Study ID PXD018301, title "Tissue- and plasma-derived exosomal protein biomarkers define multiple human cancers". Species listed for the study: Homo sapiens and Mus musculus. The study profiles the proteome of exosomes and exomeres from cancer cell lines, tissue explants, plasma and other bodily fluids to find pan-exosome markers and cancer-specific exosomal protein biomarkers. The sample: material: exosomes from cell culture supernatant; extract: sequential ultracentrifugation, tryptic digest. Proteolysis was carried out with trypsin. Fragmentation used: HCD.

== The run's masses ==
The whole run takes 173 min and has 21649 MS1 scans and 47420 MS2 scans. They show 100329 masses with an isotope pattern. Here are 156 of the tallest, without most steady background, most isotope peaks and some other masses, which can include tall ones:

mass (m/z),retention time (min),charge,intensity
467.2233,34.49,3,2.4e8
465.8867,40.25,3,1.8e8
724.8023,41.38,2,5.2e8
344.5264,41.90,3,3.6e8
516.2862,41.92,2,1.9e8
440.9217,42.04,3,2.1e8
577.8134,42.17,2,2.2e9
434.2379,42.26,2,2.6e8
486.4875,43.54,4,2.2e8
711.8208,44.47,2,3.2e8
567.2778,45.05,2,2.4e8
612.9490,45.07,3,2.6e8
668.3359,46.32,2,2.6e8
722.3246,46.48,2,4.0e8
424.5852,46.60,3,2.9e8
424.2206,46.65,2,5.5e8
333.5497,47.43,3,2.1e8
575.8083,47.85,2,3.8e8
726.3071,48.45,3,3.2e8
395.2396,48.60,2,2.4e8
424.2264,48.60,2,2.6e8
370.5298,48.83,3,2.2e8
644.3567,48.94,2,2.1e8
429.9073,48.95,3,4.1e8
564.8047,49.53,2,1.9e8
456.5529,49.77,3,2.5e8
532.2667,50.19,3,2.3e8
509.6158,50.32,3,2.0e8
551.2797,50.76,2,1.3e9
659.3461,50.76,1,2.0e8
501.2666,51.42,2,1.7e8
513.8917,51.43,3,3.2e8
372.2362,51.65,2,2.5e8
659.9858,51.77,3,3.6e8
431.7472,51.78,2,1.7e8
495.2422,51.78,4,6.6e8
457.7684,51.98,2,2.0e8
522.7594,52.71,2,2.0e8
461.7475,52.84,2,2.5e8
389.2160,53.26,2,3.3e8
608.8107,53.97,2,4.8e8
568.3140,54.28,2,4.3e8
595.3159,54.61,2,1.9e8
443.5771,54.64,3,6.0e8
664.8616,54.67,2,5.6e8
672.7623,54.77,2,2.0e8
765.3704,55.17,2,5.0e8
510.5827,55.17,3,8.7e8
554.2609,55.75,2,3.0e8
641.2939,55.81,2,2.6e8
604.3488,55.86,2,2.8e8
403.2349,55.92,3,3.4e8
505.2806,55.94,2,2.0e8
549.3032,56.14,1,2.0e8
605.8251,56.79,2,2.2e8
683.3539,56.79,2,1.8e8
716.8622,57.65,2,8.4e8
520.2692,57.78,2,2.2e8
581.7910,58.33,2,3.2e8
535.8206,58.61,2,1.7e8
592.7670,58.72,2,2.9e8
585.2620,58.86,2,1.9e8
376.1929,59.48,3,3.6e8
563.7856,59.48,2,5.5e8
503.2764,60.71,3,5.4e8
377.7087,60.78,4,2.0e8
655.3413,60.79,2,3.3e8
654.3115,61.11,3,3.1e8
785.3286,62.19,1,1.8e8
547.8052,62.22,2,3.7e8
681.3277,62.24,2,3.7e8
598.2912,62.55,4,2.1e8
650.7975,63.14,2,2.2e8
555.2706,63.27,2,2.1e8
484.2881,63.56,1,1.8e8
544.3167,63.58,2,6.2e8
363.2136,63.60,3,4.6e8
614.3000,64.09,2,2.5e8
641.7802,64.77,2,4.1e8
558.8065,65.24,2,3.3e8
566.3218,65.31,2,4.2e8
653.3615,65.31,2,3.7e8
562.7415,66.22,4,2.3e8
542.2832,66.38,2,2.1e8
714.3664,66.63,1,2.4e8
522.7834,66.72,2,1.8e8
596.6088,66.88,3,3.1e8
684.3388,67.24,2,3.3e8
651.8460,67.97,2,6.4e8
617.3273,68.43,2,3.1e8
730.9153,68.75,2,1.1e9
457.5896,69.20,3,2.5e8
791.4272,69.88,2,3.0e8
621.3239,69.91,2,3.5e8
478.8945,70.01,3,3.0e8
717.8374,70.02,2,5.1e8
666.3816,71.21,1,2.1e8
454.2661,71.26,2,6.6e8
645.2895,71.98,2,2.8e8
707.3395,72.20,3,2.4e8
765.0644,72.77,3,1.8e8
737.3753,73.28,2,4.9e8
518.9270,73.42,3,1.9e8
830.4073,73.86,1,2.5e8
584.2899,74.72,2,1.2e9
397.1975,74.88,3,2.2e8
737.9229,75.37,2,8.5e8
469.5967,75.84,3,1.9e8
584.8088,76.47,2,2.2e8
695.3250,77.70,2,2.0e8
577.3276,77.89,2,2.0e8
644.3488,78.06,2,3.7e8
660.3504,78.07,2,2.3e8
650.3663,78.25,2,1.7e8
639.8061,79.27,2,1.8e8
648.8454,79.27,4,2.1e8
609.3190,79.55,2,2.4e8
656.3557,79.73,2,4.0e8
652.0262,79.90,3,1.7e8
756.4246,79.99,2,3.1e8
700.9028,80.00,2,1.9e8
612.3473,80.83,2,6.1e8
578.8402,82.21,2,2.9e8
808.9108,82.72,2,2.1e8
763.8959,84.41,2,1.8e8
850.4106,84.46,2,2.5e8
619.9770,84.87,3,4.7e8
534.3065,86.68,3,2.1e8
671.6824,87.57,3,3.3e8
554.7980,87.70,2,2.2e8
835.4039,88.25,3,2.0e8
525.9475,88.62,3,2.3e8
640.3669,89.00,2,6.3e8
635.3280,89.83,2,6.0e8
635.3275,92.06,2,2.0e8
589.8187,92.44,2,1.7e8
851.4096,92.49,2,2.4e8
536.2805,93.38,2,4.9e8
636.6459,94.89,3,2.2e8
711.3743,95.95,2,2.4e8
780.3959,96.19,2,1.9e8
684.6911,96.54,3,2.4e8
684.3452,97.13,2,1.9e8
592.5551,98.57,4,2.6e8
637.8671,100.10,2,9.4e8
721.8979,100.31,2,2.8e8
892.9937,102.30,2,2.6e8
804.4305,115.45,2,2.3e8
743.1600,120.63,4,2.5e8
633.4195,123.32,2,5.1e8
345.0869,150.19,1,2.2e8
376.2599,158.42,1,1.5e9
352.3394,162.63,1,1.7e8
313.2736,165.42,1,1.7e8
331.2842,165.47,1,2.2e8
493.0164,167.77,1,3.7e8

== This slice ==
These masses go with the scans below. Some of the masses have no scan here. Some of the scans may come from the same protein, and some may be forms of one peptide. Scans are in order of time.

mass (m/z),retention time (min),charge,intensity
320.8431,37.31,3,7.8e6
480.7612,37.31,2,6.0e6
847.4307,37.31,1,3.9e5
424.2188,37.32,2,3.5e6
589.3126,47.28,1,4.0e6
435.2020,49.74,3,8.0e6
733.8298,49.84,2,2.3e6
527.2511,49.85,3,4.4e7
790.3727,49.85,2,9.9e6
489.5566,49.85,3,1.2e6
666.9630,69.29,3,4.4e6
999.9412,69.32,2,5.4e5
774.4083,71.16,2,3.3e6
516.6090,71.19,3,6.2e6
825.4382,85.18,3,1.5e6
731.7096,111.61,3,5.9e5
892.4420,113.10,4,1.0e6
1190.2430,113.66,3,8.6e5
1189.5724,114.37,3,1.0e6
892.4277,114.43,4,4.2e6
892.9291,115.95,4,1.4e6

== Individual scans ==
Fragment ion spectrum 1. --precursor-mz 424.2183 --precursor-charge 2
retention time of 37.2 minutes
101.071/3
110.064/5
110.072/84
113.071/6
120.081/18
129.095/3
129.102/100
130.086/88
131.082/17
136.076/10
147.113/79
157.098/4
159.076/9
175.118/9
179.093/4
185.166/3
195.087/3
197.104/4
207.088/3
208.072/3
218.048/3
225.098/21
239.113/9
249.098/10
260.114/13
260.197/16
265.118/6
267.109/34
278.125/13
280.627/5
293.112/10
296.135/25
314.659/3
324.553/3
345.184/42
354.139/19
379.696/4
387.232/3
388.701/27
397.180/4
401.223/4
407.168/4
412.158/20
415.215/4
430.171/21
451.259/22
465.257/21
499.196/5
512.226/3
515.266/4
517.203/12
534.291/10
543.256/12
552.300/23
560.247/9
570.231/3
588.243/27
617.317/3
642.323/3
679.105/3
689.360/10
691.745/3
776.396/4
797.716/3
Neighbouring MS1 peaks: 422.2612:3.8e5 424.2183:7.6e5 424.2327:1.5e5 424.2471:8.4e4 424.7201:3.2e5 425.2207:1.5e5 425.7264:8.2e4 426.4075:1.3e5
Assigned peaks: 147.113: y1, 260.197: y2, 552.300: y4, 689.360: y5, 345.184: y5(2+), 776.396: y6, 388.701: y6(2+), 159.076: b2, 296.135: b3, 588.243: b5, 129.102: y1-H2O, 130.086: y1-NH3, 534.291: y4-H2O, 379.696: y6-H2O(2+), 278.125: b3-H2O, 407.168: b4-H2O, 570.231: b5-H2O, 131.082: a2, 560.247: a5, 415.215: parent-H2O(2+), 197.104: int(SH-CO), 207.088: int(SH-H2O), 225.098: int(SH), 239.113: int(HE-CO), 249.098: int(HE-H2O), 265.118: int(EY-CO), 267.109: int(HE), 293.112: int(EY), 354.139: int(SHE), 412.158: int(HEY-H2O), 430.171: int(HEY), 517.203: int(SHEY), 543.256: int(HEYL), 110.072: H immonium, 136.076: Y immonium
Shortlist:
1. ASHEYLK	95%

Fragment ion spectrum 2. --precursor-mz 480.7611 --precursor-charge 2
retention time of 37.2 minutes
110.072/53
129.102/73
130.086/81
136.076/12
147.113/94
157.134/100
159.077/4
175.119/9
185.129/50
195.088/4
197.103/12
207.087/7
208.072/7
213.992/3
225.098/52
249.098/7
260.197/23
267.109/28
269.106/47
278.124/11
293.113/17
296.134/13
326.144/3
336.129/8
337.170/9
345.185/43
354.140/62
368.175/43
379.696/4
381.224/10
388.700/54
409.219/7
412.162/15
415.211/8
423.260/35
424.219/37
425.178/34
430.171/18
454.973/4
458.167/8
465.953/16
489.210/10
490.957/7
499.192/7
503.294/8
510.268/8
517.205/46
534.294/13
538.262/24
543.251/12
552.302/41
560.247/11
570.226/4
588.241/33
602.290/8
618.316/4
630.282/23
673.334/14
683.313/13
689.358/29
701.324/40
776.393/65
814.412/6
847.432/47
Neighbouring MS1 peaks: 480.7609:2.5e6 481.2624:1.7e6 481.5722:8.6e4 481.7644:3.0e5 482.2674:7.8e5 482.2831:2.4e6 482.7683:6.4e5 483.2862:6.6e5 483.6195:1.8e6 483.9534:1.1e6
Relative to scan 1, the neutral mass is about 113.09 Da heavier. The two peak together, so the shorter may have broken off the longer in the ion source. The peaks in common include that scan's y1, y2, y4, y5, y5(2+), y6 and y6(2+). Shifted by that mass: that scan's b3 to 409.219 (b4 here), b5 to 701.324 (b6 here).
Assigned peaks: 147.113: y1, 260.197: y2, 423.260: y3, 552.302: y4, 689.358: y5, 345.185: y5(2+), 776.393: y6, 388.700: y6(2+), 847.432: y7, 424.219: y7(2+), 185.129: b2, 409.219: b4, 538.262: b5, 701.324: b6, 814.412: b7, 129.102: y1-H2O, 130.086: y1-NH3, 534.294: y4-H2O, 379.696: y6-H2O(2+), 415.211: y7-H2O(2+), 683.313: b6-H2O, 157.134: a2, 381.224: a4, 510.268: a5, 673.334: a6, 159.077: int(AS), 197.103: int(SH-CO), 207.087: int(SH-H2O), 225.098: int(SH), 249.098: int(HE-H2O), 267.109: int(HE), 278.124: int(ASH-H2O), 293.113: int(EY), 296.134: int(ASH), 336.129: int(SHE-H2O), 354.140: int(SHE), 412.162: int(HEY-H2O), 425.178: int(ASHE), 430.171: int(HEY), 517.205: int(SHEY), 110.072: H immonium, 136.076: Y immonium
Shortlist:
1. LASHEYLK	99%

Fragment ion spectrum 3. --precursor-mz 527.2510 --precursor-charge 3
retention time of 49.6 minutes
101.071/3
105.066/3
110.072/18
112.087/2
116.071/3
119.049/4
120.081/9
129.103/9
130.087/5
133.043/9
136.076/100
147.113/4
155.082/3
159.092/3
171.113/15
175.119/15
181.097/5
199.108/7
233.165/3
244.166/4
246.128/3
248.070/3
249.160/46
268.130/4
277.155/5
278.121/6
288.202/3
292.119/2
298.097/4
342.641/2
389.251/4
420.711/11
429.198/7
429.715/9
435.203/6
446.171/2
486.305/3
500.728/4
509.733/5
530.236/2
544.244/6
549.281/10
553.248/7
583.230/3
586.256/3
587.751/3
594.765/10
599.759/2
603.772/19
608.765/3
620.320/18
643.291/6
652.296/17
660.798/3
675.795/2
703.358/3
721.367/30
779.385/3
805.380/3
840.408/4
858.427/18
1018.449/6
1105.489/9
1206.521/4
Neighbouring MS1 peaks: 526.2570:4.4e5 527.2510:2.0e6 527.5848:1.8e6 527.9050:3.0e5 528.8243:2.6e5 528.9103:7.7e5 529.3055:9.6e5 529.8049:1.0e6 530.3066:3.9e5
Assigned peaks: 175.119: y1, 288.202: y2, 389.251: y3, 549.281: y4, 620.320: y5, 721.367: y6, 858.427: y7, 429.715: y7(2+), 1018.449: y8, 509.733: y8(2+), 1105.489: y9, 553.248: y9(2+), 603.772: y10(2+), 652.296: y11(2+), 435.203: y11(3+), 277.155: b2, 703.358: y6-H2O, 840.408: y7-H2O, 420.711: y7-H2O(2+), 500.728: y8-H2O(2+), 544.244: y9-H2O(2+), 594.765: y10-H2O(2+), 643.291: y11-H2O(2+), 249.160: a2, 171.113: int(PT-CO), 181.097: int(PT-H2O), 199.108: int(PT), 248.070: int(SC(cam)), 298.097: int(C(cam)H), 446.171: int(PTSC(cam)), 583.230: int(PTSC(cam)H), 110.072: H immonium, 112.087: R-NH3 immonium, 133.043: C(cam) immonium, 136.076: Y immonium
Shortlist:
1. LYPTSC(cam)HTAC(cam)TLR	99%

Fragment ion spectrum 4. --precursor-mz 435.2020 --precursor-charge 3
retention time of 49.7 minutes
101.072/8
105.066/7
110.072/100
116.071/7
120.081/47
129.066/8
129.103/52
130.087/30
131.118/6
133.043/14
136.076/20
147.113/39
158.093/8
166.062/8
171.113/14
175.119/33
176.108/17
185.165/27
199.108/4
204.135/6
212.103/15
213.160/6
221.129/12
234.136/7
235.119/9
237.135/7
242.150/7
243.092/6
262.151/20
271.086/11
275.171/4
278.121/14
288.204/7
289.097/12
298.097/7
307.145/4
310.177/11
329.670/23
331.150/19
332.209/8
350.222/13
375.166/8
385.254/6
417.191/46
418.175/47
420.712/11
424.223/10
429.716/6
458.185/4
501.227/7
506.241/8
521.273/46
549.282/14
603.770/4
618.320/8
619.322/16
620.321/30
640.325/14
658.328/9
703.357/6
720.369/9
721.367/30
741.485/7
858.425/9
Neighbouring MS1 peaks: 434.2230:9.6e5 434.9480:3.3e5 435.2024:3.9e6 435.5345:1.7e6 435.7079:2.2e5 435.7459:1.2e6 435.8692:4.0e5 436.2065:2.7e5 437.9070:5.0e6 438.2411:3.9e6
Relative to scan 3, the neutral mass is about 276.15 Da lighter. The peaks in common include scan 3's y1, y2, y4, y5, y6, y7, y7(2+) and y10(2+).
Assigned peaks: 175.119: y1, 288.204: y2, 549.282: y4, 620.321: y5, 721.367: y6, 858.425: y7, 429.716: y7(2+), 603.770: y10(2+), 199.108: b2, 158.093: y1-NH3, 703.357: y6-H2O, 420.712: y7-H2O(2+), 171.113: a2, 110.072: H immonium, 133.043: C(cam) immonium
Shortlist:
1. PTSC(cam)HTAC(cam)TLR	99%

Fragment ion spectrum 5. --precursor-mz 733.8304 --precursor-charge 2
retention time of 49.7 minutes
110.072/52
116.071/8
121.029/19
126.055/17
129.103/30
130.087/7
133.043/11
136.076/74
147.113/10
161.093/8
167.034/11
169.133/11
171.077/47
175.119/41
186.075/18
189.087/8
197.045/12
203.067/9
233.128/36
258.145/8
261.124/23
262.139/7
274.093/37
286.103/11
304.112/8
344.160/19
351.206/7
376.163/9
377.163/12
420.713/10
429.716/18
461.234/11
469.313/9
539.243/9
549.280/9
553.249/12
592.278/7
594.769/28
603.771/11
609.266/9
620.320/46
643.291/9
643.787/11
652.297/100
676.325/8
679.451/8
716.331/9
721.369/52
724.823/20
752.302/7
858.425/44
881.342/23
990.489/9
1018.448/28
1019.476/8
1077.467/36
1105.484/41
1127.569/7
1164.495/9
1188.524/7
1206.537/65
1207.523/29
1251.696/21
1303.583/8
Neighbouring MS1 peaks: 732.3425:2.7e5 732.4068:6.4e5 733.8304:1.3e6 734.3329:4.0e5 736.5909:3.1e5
Against scan 3, this peptide measures about 113.08 Da lighter. The two peak together, so the shorter may have broken off the longer in the ion source. Recurring here: scan 3's y6, y7, y7(2+), y8, y9, y9(2+), y10(2+) and y11(2+).
Assigned peaks: 175.119: y1, 549.280: y4, 620.320: y5, 721.369: y6, 858.425: y7, 429.716: y7(2+), 1018.448: y8, 1105.484: y9, 553.249: y9(2+), 1206.537: y10, 603.771: y10(2+), 1303.583: y11, 652.297: y11(2+), 261.124: b2, 420.713: y7-H2O(2+), 1188.524: y10-H2O, 594.769: y10-H2O(2+), 643.291: y11-H2O(2+), 643.787: y11-NH3(2+), 344.160: b3-H2O, 233.128: a2, 724.823: parent-H2O(2+), 161.093: int(TS-CO), 171.077: int(TS-H2O), 189.087: int(TS), 110.072: H immonium, 133.043: C(cam) immonium, 136.076: Y immonium
Shortlist:
1. YPTSC(cam)HTAC(cam)TLR	99%

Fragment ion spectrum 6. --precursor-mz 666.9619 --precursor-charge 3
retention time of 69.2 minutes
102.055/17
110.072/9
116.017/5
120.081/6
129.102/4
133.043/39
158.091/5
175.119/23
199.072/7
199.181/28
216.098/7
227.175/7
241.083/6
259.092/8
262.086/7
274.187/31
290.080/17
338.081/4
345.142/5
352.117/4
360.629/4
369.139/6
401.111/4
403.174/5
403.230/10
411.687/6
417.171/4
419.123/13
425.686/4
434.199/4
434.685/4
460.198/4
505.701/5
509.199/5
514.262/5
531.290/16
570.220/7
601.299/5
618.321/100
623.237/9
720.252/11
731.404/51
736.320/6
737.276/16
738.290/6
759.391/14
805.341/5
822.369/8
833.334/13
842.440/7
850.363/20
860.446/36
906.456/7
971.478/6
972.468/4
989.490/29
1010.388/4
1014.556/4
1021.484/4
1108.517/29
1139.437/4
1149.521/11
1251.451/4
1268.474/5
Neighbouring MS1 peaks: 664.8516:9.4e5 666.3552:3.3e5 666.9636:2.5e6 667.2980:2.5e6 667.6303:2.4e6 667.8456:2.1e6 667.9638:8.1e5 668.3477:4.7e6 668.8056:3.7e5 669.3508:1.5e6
Assigned peaks: 175.119: y1, 274.187: y2, 403.230: y3, 531.290: y4, 618.321: y5, 731.404: y6, 860.446: y7, 989.490: y8, 1149.521: y9, 509.199: b4, 623.237: b5, 737.276: b7, 369.139: b7(2+), 850.363: b8, 425.686: b8(2+), 1010.388: b9, 505.701: b9(2+), 1139.437: b10, 570.220: b10(2+), 1268.474: b11, 158.091: y1-NH3, 514.262: y4-NH3, 601.299: y5-NH3, 842.440: y7-H2O, 971.478: y8-H2O, 972.468: y8-NH3, 720.252: b7-NH3, 360.629: b7-NH3(2+), 833.334: b8-NH3, 417.171: b8-NH3(2+), 1251.451: b11-NH3, 822.369: a8, 216.098: int(SQ), 241.083: int(EE-H2O), 259.092: int(EE), 262.086: int(C(cam)E-CO), 290.080: int(C(cam)E), 345.142: int(SQE), 401.111: int(C(cam)EE-H2O), 419.123: int(C(cam)EE), 102.055: E immonium, 110.072: H immonium, 133.043: C(cam) immonium
Shortlist:
1. NPC(cam)HNGGLC(cam)EEISQEVR	99%

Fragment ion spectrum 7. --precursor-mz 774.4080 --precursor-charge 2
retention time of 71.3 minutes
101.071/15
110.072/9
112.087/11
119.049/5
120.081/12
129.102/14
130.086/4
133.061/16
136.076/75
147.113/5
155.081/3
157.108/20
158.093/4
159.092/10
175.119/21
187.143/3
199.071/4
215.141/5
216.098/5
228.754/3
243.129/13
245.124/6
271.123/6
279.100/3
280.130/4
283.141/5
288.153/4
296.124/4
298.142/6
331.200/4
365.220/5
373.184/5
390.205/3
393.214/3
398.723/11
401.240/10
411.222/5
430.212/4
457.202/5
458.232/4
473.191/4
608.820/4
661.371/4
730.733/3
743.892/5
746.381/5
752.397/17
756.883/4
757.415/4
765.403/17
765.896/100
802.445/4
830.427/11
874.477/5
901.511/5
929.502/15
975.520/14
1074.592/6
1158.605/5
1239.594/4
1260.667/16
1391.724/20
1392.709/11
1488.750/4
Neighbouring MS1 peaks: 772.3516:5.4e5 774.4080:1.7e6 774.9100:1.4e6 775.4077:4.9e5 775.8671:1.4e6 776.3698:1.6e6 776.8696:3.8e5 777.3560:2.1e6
Assigned peaks: 175.119: y1, 390.205: y4, 874.477: y9, 975.520: y10, 1074.592: y11, 1260.667: y12, 1391.724: y13, 288.153: b2, 830.427: b7, 929.502: b8, 1158.605: b10, 157.108: y1-H2O, 158.093: y1-NH3, 245.124: y2-NH3, 373.184: y4-NH3, 271.123: b2-NH3, 457.202: b3-NH3, 901.511: a8, 765.403: parent-H2O(2+), 765.896: parent-NH3(2+), 216.098: int(GAS), 101.071: Q immonium, 112.087: R-NH3 immonium, 159.092: W immonium
Shortlist:
1. RMWVTGVVTQGASR	99%

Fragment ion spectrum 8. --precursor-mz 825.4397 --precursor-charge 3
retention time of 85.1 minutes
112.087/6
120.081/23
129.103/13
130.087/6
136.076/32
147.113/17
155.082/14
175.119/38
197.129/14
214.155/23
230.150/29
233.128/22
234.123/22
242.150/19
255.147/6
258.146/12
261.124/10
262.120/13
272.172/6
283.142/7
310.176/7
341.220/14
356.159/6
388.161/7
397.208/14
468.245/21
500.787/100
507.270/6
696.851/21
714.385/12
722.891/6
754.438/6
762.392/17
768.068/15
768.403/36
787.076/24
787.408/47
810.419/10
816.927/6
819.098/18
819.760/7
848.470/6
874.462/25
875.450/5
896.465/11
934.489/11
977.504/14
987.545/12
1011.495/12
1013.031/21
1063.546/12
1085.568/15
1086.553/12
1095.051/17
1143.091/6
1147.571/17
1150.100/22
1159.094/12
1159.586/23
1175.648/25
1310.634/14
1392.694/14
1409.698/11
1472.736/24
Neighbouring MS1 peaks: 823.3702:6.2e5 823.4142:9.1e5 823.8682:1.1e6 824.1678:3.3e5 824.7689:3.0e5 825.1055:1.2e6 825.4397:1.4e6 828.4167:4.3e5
Assigned peaks: 147.113: y1, 310.176: y2, 397.208: y3, 468.245: y4, 714.385: y6, 1085.568: y10, 787.408: y14(2+), 722.891: b14(2+), 129.103: y1-H2O, 130.087: y1-NH3, 1063.546: y20-NH3(2+), 819.098: parent-NH3(3+), 258.146: int(VTG), 112.087: R-NH3 immonium, 120.081: F immonium, 136.076: Y immonium
Shortlist:
1. EVTGIITQGARNFGSVQFVASYK via the M+2 peak	90%

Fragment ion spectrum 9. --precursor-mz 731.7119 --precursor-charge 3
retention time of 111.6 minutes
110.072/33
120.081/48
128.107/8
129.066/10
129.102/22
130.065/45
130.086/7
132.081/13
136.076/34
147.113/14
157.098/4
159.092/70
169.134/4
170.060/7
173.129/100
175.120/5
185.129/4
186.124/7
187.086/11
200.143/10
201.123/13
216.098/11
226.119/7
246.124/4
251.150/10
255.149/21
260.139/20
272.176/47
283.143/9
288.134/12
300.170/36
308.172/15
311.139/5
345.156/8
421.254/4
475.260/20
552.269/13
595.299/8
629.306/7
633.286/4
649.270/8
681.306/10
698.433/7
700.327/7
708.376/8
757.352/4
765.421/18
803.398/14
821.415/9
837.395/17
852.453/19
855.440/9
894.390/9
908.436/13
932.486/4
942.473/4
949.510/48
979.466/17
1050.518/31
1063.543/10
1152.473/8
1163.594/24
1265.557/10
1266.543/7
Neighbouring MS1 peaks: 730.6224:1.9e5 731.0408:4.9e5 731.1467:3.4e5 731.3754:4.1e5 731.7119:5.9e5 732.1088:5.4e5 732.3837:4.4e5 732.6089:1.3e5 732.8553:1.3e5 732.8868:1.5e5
Assigned peaks: 147.113: y1, 765.421: y6, 852.453: y7, 949.510: y8, 475.260: y8(2+), 1063.543: y9, 288.134: b2, 345.156: b3, 595.299: b5, 708.376: b6, 855.440: b7, 942.473: b8, 129.102: y1-H2O, 130.086: y1-NH3, 932.486: y8-NH3, 260.139: a2, 308.172: int(GLH), 421.254: int(GLHL), 110.072: H immonium, 120.081: F immonium, 136.076: Y immonium, 159.092: W immonium
Shortlist:
1. TWGLHLFSWNPSYARLDK via the M+2 peak	99%

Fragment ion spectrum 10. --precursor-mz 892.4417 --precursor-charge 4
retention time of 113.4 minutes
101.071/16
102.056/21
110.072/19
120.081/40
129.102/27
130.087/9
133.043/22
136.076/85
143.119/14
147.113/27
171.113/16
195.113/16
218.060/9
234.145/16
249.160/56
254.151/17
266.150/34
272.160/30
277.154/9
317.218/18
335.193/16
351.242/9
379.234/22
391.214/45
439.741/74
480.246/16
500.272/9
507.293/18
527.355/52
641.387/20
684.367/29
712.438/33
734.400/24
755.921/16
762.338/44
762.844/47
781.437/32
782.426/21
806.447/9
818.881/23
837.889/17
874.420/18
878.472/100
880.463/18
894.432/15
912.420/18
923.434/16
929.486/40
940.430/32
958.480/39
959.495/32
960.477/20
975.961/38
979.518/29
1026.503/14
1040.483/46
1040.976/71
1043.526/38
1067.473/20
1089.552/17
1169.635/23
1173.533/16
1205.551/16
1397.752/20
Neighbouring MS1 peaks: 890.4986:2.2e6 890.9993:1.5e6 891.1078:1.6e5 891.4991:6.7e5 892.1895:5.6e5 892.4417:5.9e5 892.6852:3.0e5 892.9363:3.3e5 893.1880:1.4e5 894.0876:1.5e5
Assigned peaks: 147.113: y1, 317.218: y3, 527.355: y5, 712.438: y7, 929.486: y9, 1043.526: y10, 277.154: b2, 975.961: b16(2+), 1205.551: b20(2+), 129.102: y1-H2O, 130.087: y1-NH3, 1026.503: y10-NH3, 249.160: a2, 102.056: E immonium, 110.072: H immonium, 120.081: F immonium, 133.043: C(cam) immonium, 136.076: Y immonium
Shortlist:
1. LYPTSC(cam)HTAC(cam)TLRFELLGC(cam)ELNGC(cam)ANPLGLK via the M+1 peak	90%

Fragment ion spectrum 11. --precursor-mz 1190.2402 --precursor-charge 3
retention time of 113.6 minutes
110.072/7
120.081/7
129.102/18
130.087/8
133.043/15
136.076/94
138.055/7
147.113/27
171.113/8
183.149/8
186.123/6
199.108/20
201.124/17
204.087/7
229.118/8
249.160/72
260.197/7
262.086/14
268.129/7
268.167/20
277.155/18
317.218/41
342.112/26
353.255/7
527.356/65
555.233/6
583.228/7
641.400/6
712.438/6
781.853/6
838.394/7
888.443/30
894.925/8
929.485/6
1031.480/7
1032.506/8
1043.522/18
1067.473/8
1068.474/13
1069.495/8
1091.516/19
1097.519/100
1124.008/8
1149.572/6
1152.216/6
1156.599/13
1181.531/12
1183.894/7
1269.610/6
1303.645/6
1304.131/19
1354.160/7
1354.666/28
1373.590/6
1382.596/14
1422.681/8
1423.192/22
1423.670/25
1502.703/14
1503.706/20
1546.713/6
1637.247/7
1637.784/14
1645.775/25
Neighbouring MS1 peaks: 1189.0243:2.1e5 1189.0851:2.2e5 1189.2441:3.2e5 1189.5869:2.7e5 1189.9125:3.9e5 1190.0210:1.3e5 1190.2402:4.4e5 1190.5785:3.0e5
Assigned peaks: 147.113: y1, 260.197: y2, 317.218: y3, 527.356: y5, 641.400: y6, 712.438: y7, 929.485: y9, 1503.706: y14, 1304.131: y23(2+), 1354.666: y24(2+), 1423.192: y25(2+), 1546.713: y27(2+), 1645.775: y29(2+), 1097.519: y29(3+), 277.155: b2, 1032.506: b17(2+), 129.102: y1-H2O, 130.087: y1-NH3, 1269.610: y12-NH3, 1637.247: y29-NH3(2+), 249.160: a2, 1183.894: parent-NH3(3+), 171.113: int(LG), 199.108: int(PT), 201.124: int(LN(deam)-CO), 229.118: int(LN(deam)), 262.086: int(C(cam)T), 268.167: int(PLG), 583.228: int(PTSC(cam)H), 110.072: H immonium, 120.081: F immonium, 133.043: C(cam) immonium, 136.076: Y immonium
Shortlist:
1. LYPTSC(cam)HTAC(cam)TLRFELLGC(cam)ELN(deam)GC(cam)ANPLGLK via the M+2 peak	60%
2. LYPTSC(cam)HTAC(cam)TLRFELLGC(cam)ELNGC(cam)ANPLGLK via the M+3 peak	30%
A deamidated peptide is hard to tell from a heavier isotope of the unmodified one.

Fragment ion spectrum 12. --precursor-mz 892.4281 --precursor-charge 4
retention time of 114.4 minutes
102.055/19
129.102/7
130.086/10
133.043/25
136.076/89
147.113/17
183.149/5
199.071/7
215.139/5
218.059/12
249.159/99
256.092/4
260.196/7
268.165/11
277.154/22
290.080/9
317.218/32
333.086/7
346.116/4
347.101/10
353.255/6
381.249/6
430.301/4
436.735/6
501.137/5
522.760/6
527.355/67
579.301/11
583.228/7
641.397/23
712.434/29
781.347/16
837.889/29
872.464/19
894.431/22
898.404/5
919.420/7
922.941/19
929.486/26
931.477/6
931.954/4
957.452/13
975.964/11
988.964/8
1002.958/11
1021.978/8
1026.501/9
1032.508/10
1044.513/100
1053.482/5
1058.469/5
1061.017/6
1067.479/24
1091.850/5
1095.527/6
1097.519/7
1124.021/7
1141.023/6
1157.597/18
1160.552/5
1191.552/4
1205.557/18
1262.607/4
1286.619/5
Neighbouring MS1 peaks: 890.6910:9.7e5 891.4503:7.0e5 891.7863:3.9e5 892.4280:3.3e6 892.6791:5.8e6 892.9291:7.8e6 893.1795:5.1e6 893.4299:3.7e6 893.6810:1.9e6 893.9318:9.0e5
Assigned peaks: 147.113: y1, 260.196: y2, 317.218: y3, 430.301: y4, 527.355: y5, 641.397: y6, 712.434: y7, 872.464: y8, 436.735: y8(2+), 929.486: y9, 1044.513: y10, 522.760: y10(2+), 1157.597: y11, 579.301: y11(2+), 1097.519: y29(3+), 277.154: b2, 919.420: b15(2+), 975.964: b16(2+), 1032.508: b17(2+), 1061.017: b18(2+), 1141.023: b19(2+), 1205.557: b20(2+), 129.102: y1-H2O, 130.086: y1-NH3, 249.159: a2, 215.139: int(TL), 218.059: int(GC(cam)), 268.165: int(PLG), 290.080: int(C(cam)E), 333.086: int(N(deam)GC(cam)), 346.116: int(C(cam)AN), 347.101: int(GC(cam)E), 381.249: int(PLGL), 583.228: int(PTSC(cam)H), 102.055: E immonium, 133.043: C(cam) immonium, 136.076: Y immonium
Shortlist:
1. LYPTSC(cam)HTAC(cam)TLRFELLGC(cam)ELN(deam)GC(cam)ANPLGLK	99%

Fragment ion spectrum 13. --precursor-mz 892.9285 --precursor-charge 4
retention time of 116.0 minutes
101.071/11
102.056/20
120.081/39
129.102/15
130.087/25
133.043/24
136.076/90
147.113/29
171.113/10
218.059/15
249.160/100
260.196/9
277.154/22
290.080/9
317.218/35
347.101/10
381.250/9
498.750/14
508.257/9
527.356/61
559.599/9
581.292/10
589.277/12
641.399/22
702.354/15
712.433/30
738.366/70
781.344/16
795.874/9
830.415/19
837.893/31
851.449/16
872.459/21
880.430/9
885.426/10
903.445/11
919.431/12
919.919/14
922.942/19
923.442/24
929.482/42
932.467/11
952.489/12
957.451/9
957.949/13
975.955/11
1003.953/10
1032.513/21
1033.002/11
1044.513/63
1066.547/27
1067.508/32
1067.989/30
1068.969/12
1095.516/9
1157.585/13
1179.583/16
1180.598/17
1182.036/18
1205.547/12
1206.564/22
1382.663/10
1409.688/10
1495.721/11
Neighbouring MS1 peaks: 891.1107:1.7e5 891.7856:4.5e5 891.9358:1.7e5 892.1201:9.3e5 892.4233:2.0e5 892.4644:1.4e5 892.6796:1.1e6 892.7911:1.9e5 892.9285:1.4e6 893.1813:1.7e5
Assigned peaks: 147.113: y1, 260.196: y2, 317.218: y3, 527.356: y5, 641.399: y6, 712.433: y7, 872.459: y8, 929.482: y9, 1044.513: y10, 1157.585: y11, 903.445: y24(3+), 277.154: b2, 919.431: b15(2+), 975.955: b16(2+), 1032.513: b17(2+), 1205.547: b20(2+), 129.102: y1-H2O, 130.087: y1-NH3, 1179.583: y21-H2O(2+), 249.160: a2, 171.113: int(LG), 218.059: int(GC(cam)), 290.080: int(C(cam)E), 347.101: int(GC(cam)E), 381.250: int(PLGL), 102.056: E immonium, 120.081: F immonium, 133.043: C(cam) immonium, 136.076: Y immonium
Shortlist:
1. LYPTSC(cam)HTAC(cam)TLRFELLGC(cam)ELN(deam)GC(cam)ANPLGLK via the M+2 peak	90%

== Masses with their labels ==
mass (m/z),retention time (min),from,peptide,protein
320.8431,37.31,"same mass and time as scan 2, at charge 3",LASHEYLK,MFGE8
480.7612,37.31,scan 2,LASHEYLK,MFGE8
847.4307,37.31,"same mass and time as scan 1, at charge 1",ASHEYLK,MFGE8
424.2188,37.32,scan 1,ASHEYLK,MFGE8
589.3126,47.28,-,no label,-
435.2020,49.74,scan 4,PTSC(cam)HTAC(cam)TLR,MFGE8
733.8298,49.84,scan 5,YPTSC(cam)HTAC(cam)TLR,MFGE8
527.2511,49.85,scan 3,LYPTSC(cam)HTAC(cam)TLR,MFGE8
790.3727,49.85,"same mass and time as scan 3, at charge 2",LYPTSC(cam)HTAC(cam)TLR,MFGE8
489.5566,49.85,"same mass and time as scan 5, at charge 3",YPTSC(cam)HTAC(cam)TLR,MFGE8
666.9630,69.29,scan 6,NPC(cam)HNGGLC(cam)EEISQEVR,MFGE8
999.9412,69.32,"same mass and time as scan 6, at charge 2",NPC(cam)HNGGLC(cam)EEISQEVR,MFGE8
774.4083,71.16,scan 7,RMWVTGVVTQGASR,MFGE8
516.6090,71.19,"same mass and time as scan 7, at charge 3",RMWVTGVVTQGASR,MFGE8
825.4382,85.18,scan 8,EVTGIITQGARNFGSVQFVASYK via the M+2 peak,MFGE8
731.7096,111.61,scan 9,TWGLHLFSWNPSYARLDK via the M+2 peak,MFGE8
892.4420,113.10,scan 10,LYPTSC(cam)HTAC(cam)TLRFELLGC(cam)ELNGC(cam)ANPLGLK via the M+1 peak,MFGE8
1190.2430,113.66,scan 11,LYPTSC(cam)HTAC(cam)TLRFELLGC(cam)ELN(deam)GC(cam)ANPLGLK via the M+2 peak (uncertain),MFGE8
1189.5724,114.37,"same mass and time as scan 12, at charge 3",LYPTSC(cam)HTAC(cam)TLRFELLGC(cam)ELN(deam)GC(cam)ANPLGLK,MFGE8
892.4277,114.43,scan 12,LYPTSC(cam)HTAC(cam)TLRFELLGC(cam)ELN(deam)GC(cam)ANPLGLK,MFGE8
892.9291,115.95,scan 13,LYPTSC(cam)HTAC(cam)TLRFELLGC(cam)ELN(deam)GC(cam)ANPLGLK via the M+2 peak,MFGE8

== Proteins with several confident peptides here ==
- Scans 1, 2, 3, 4, 5, 6, 7, 8, 9, 10, 11, 12 and 13: 10 peptides of Lactadherin (MFGE8, Q08431). These scans cover residues 30-46, 135-156, 207-237, 254-271 and 298-320 of its 387 residues.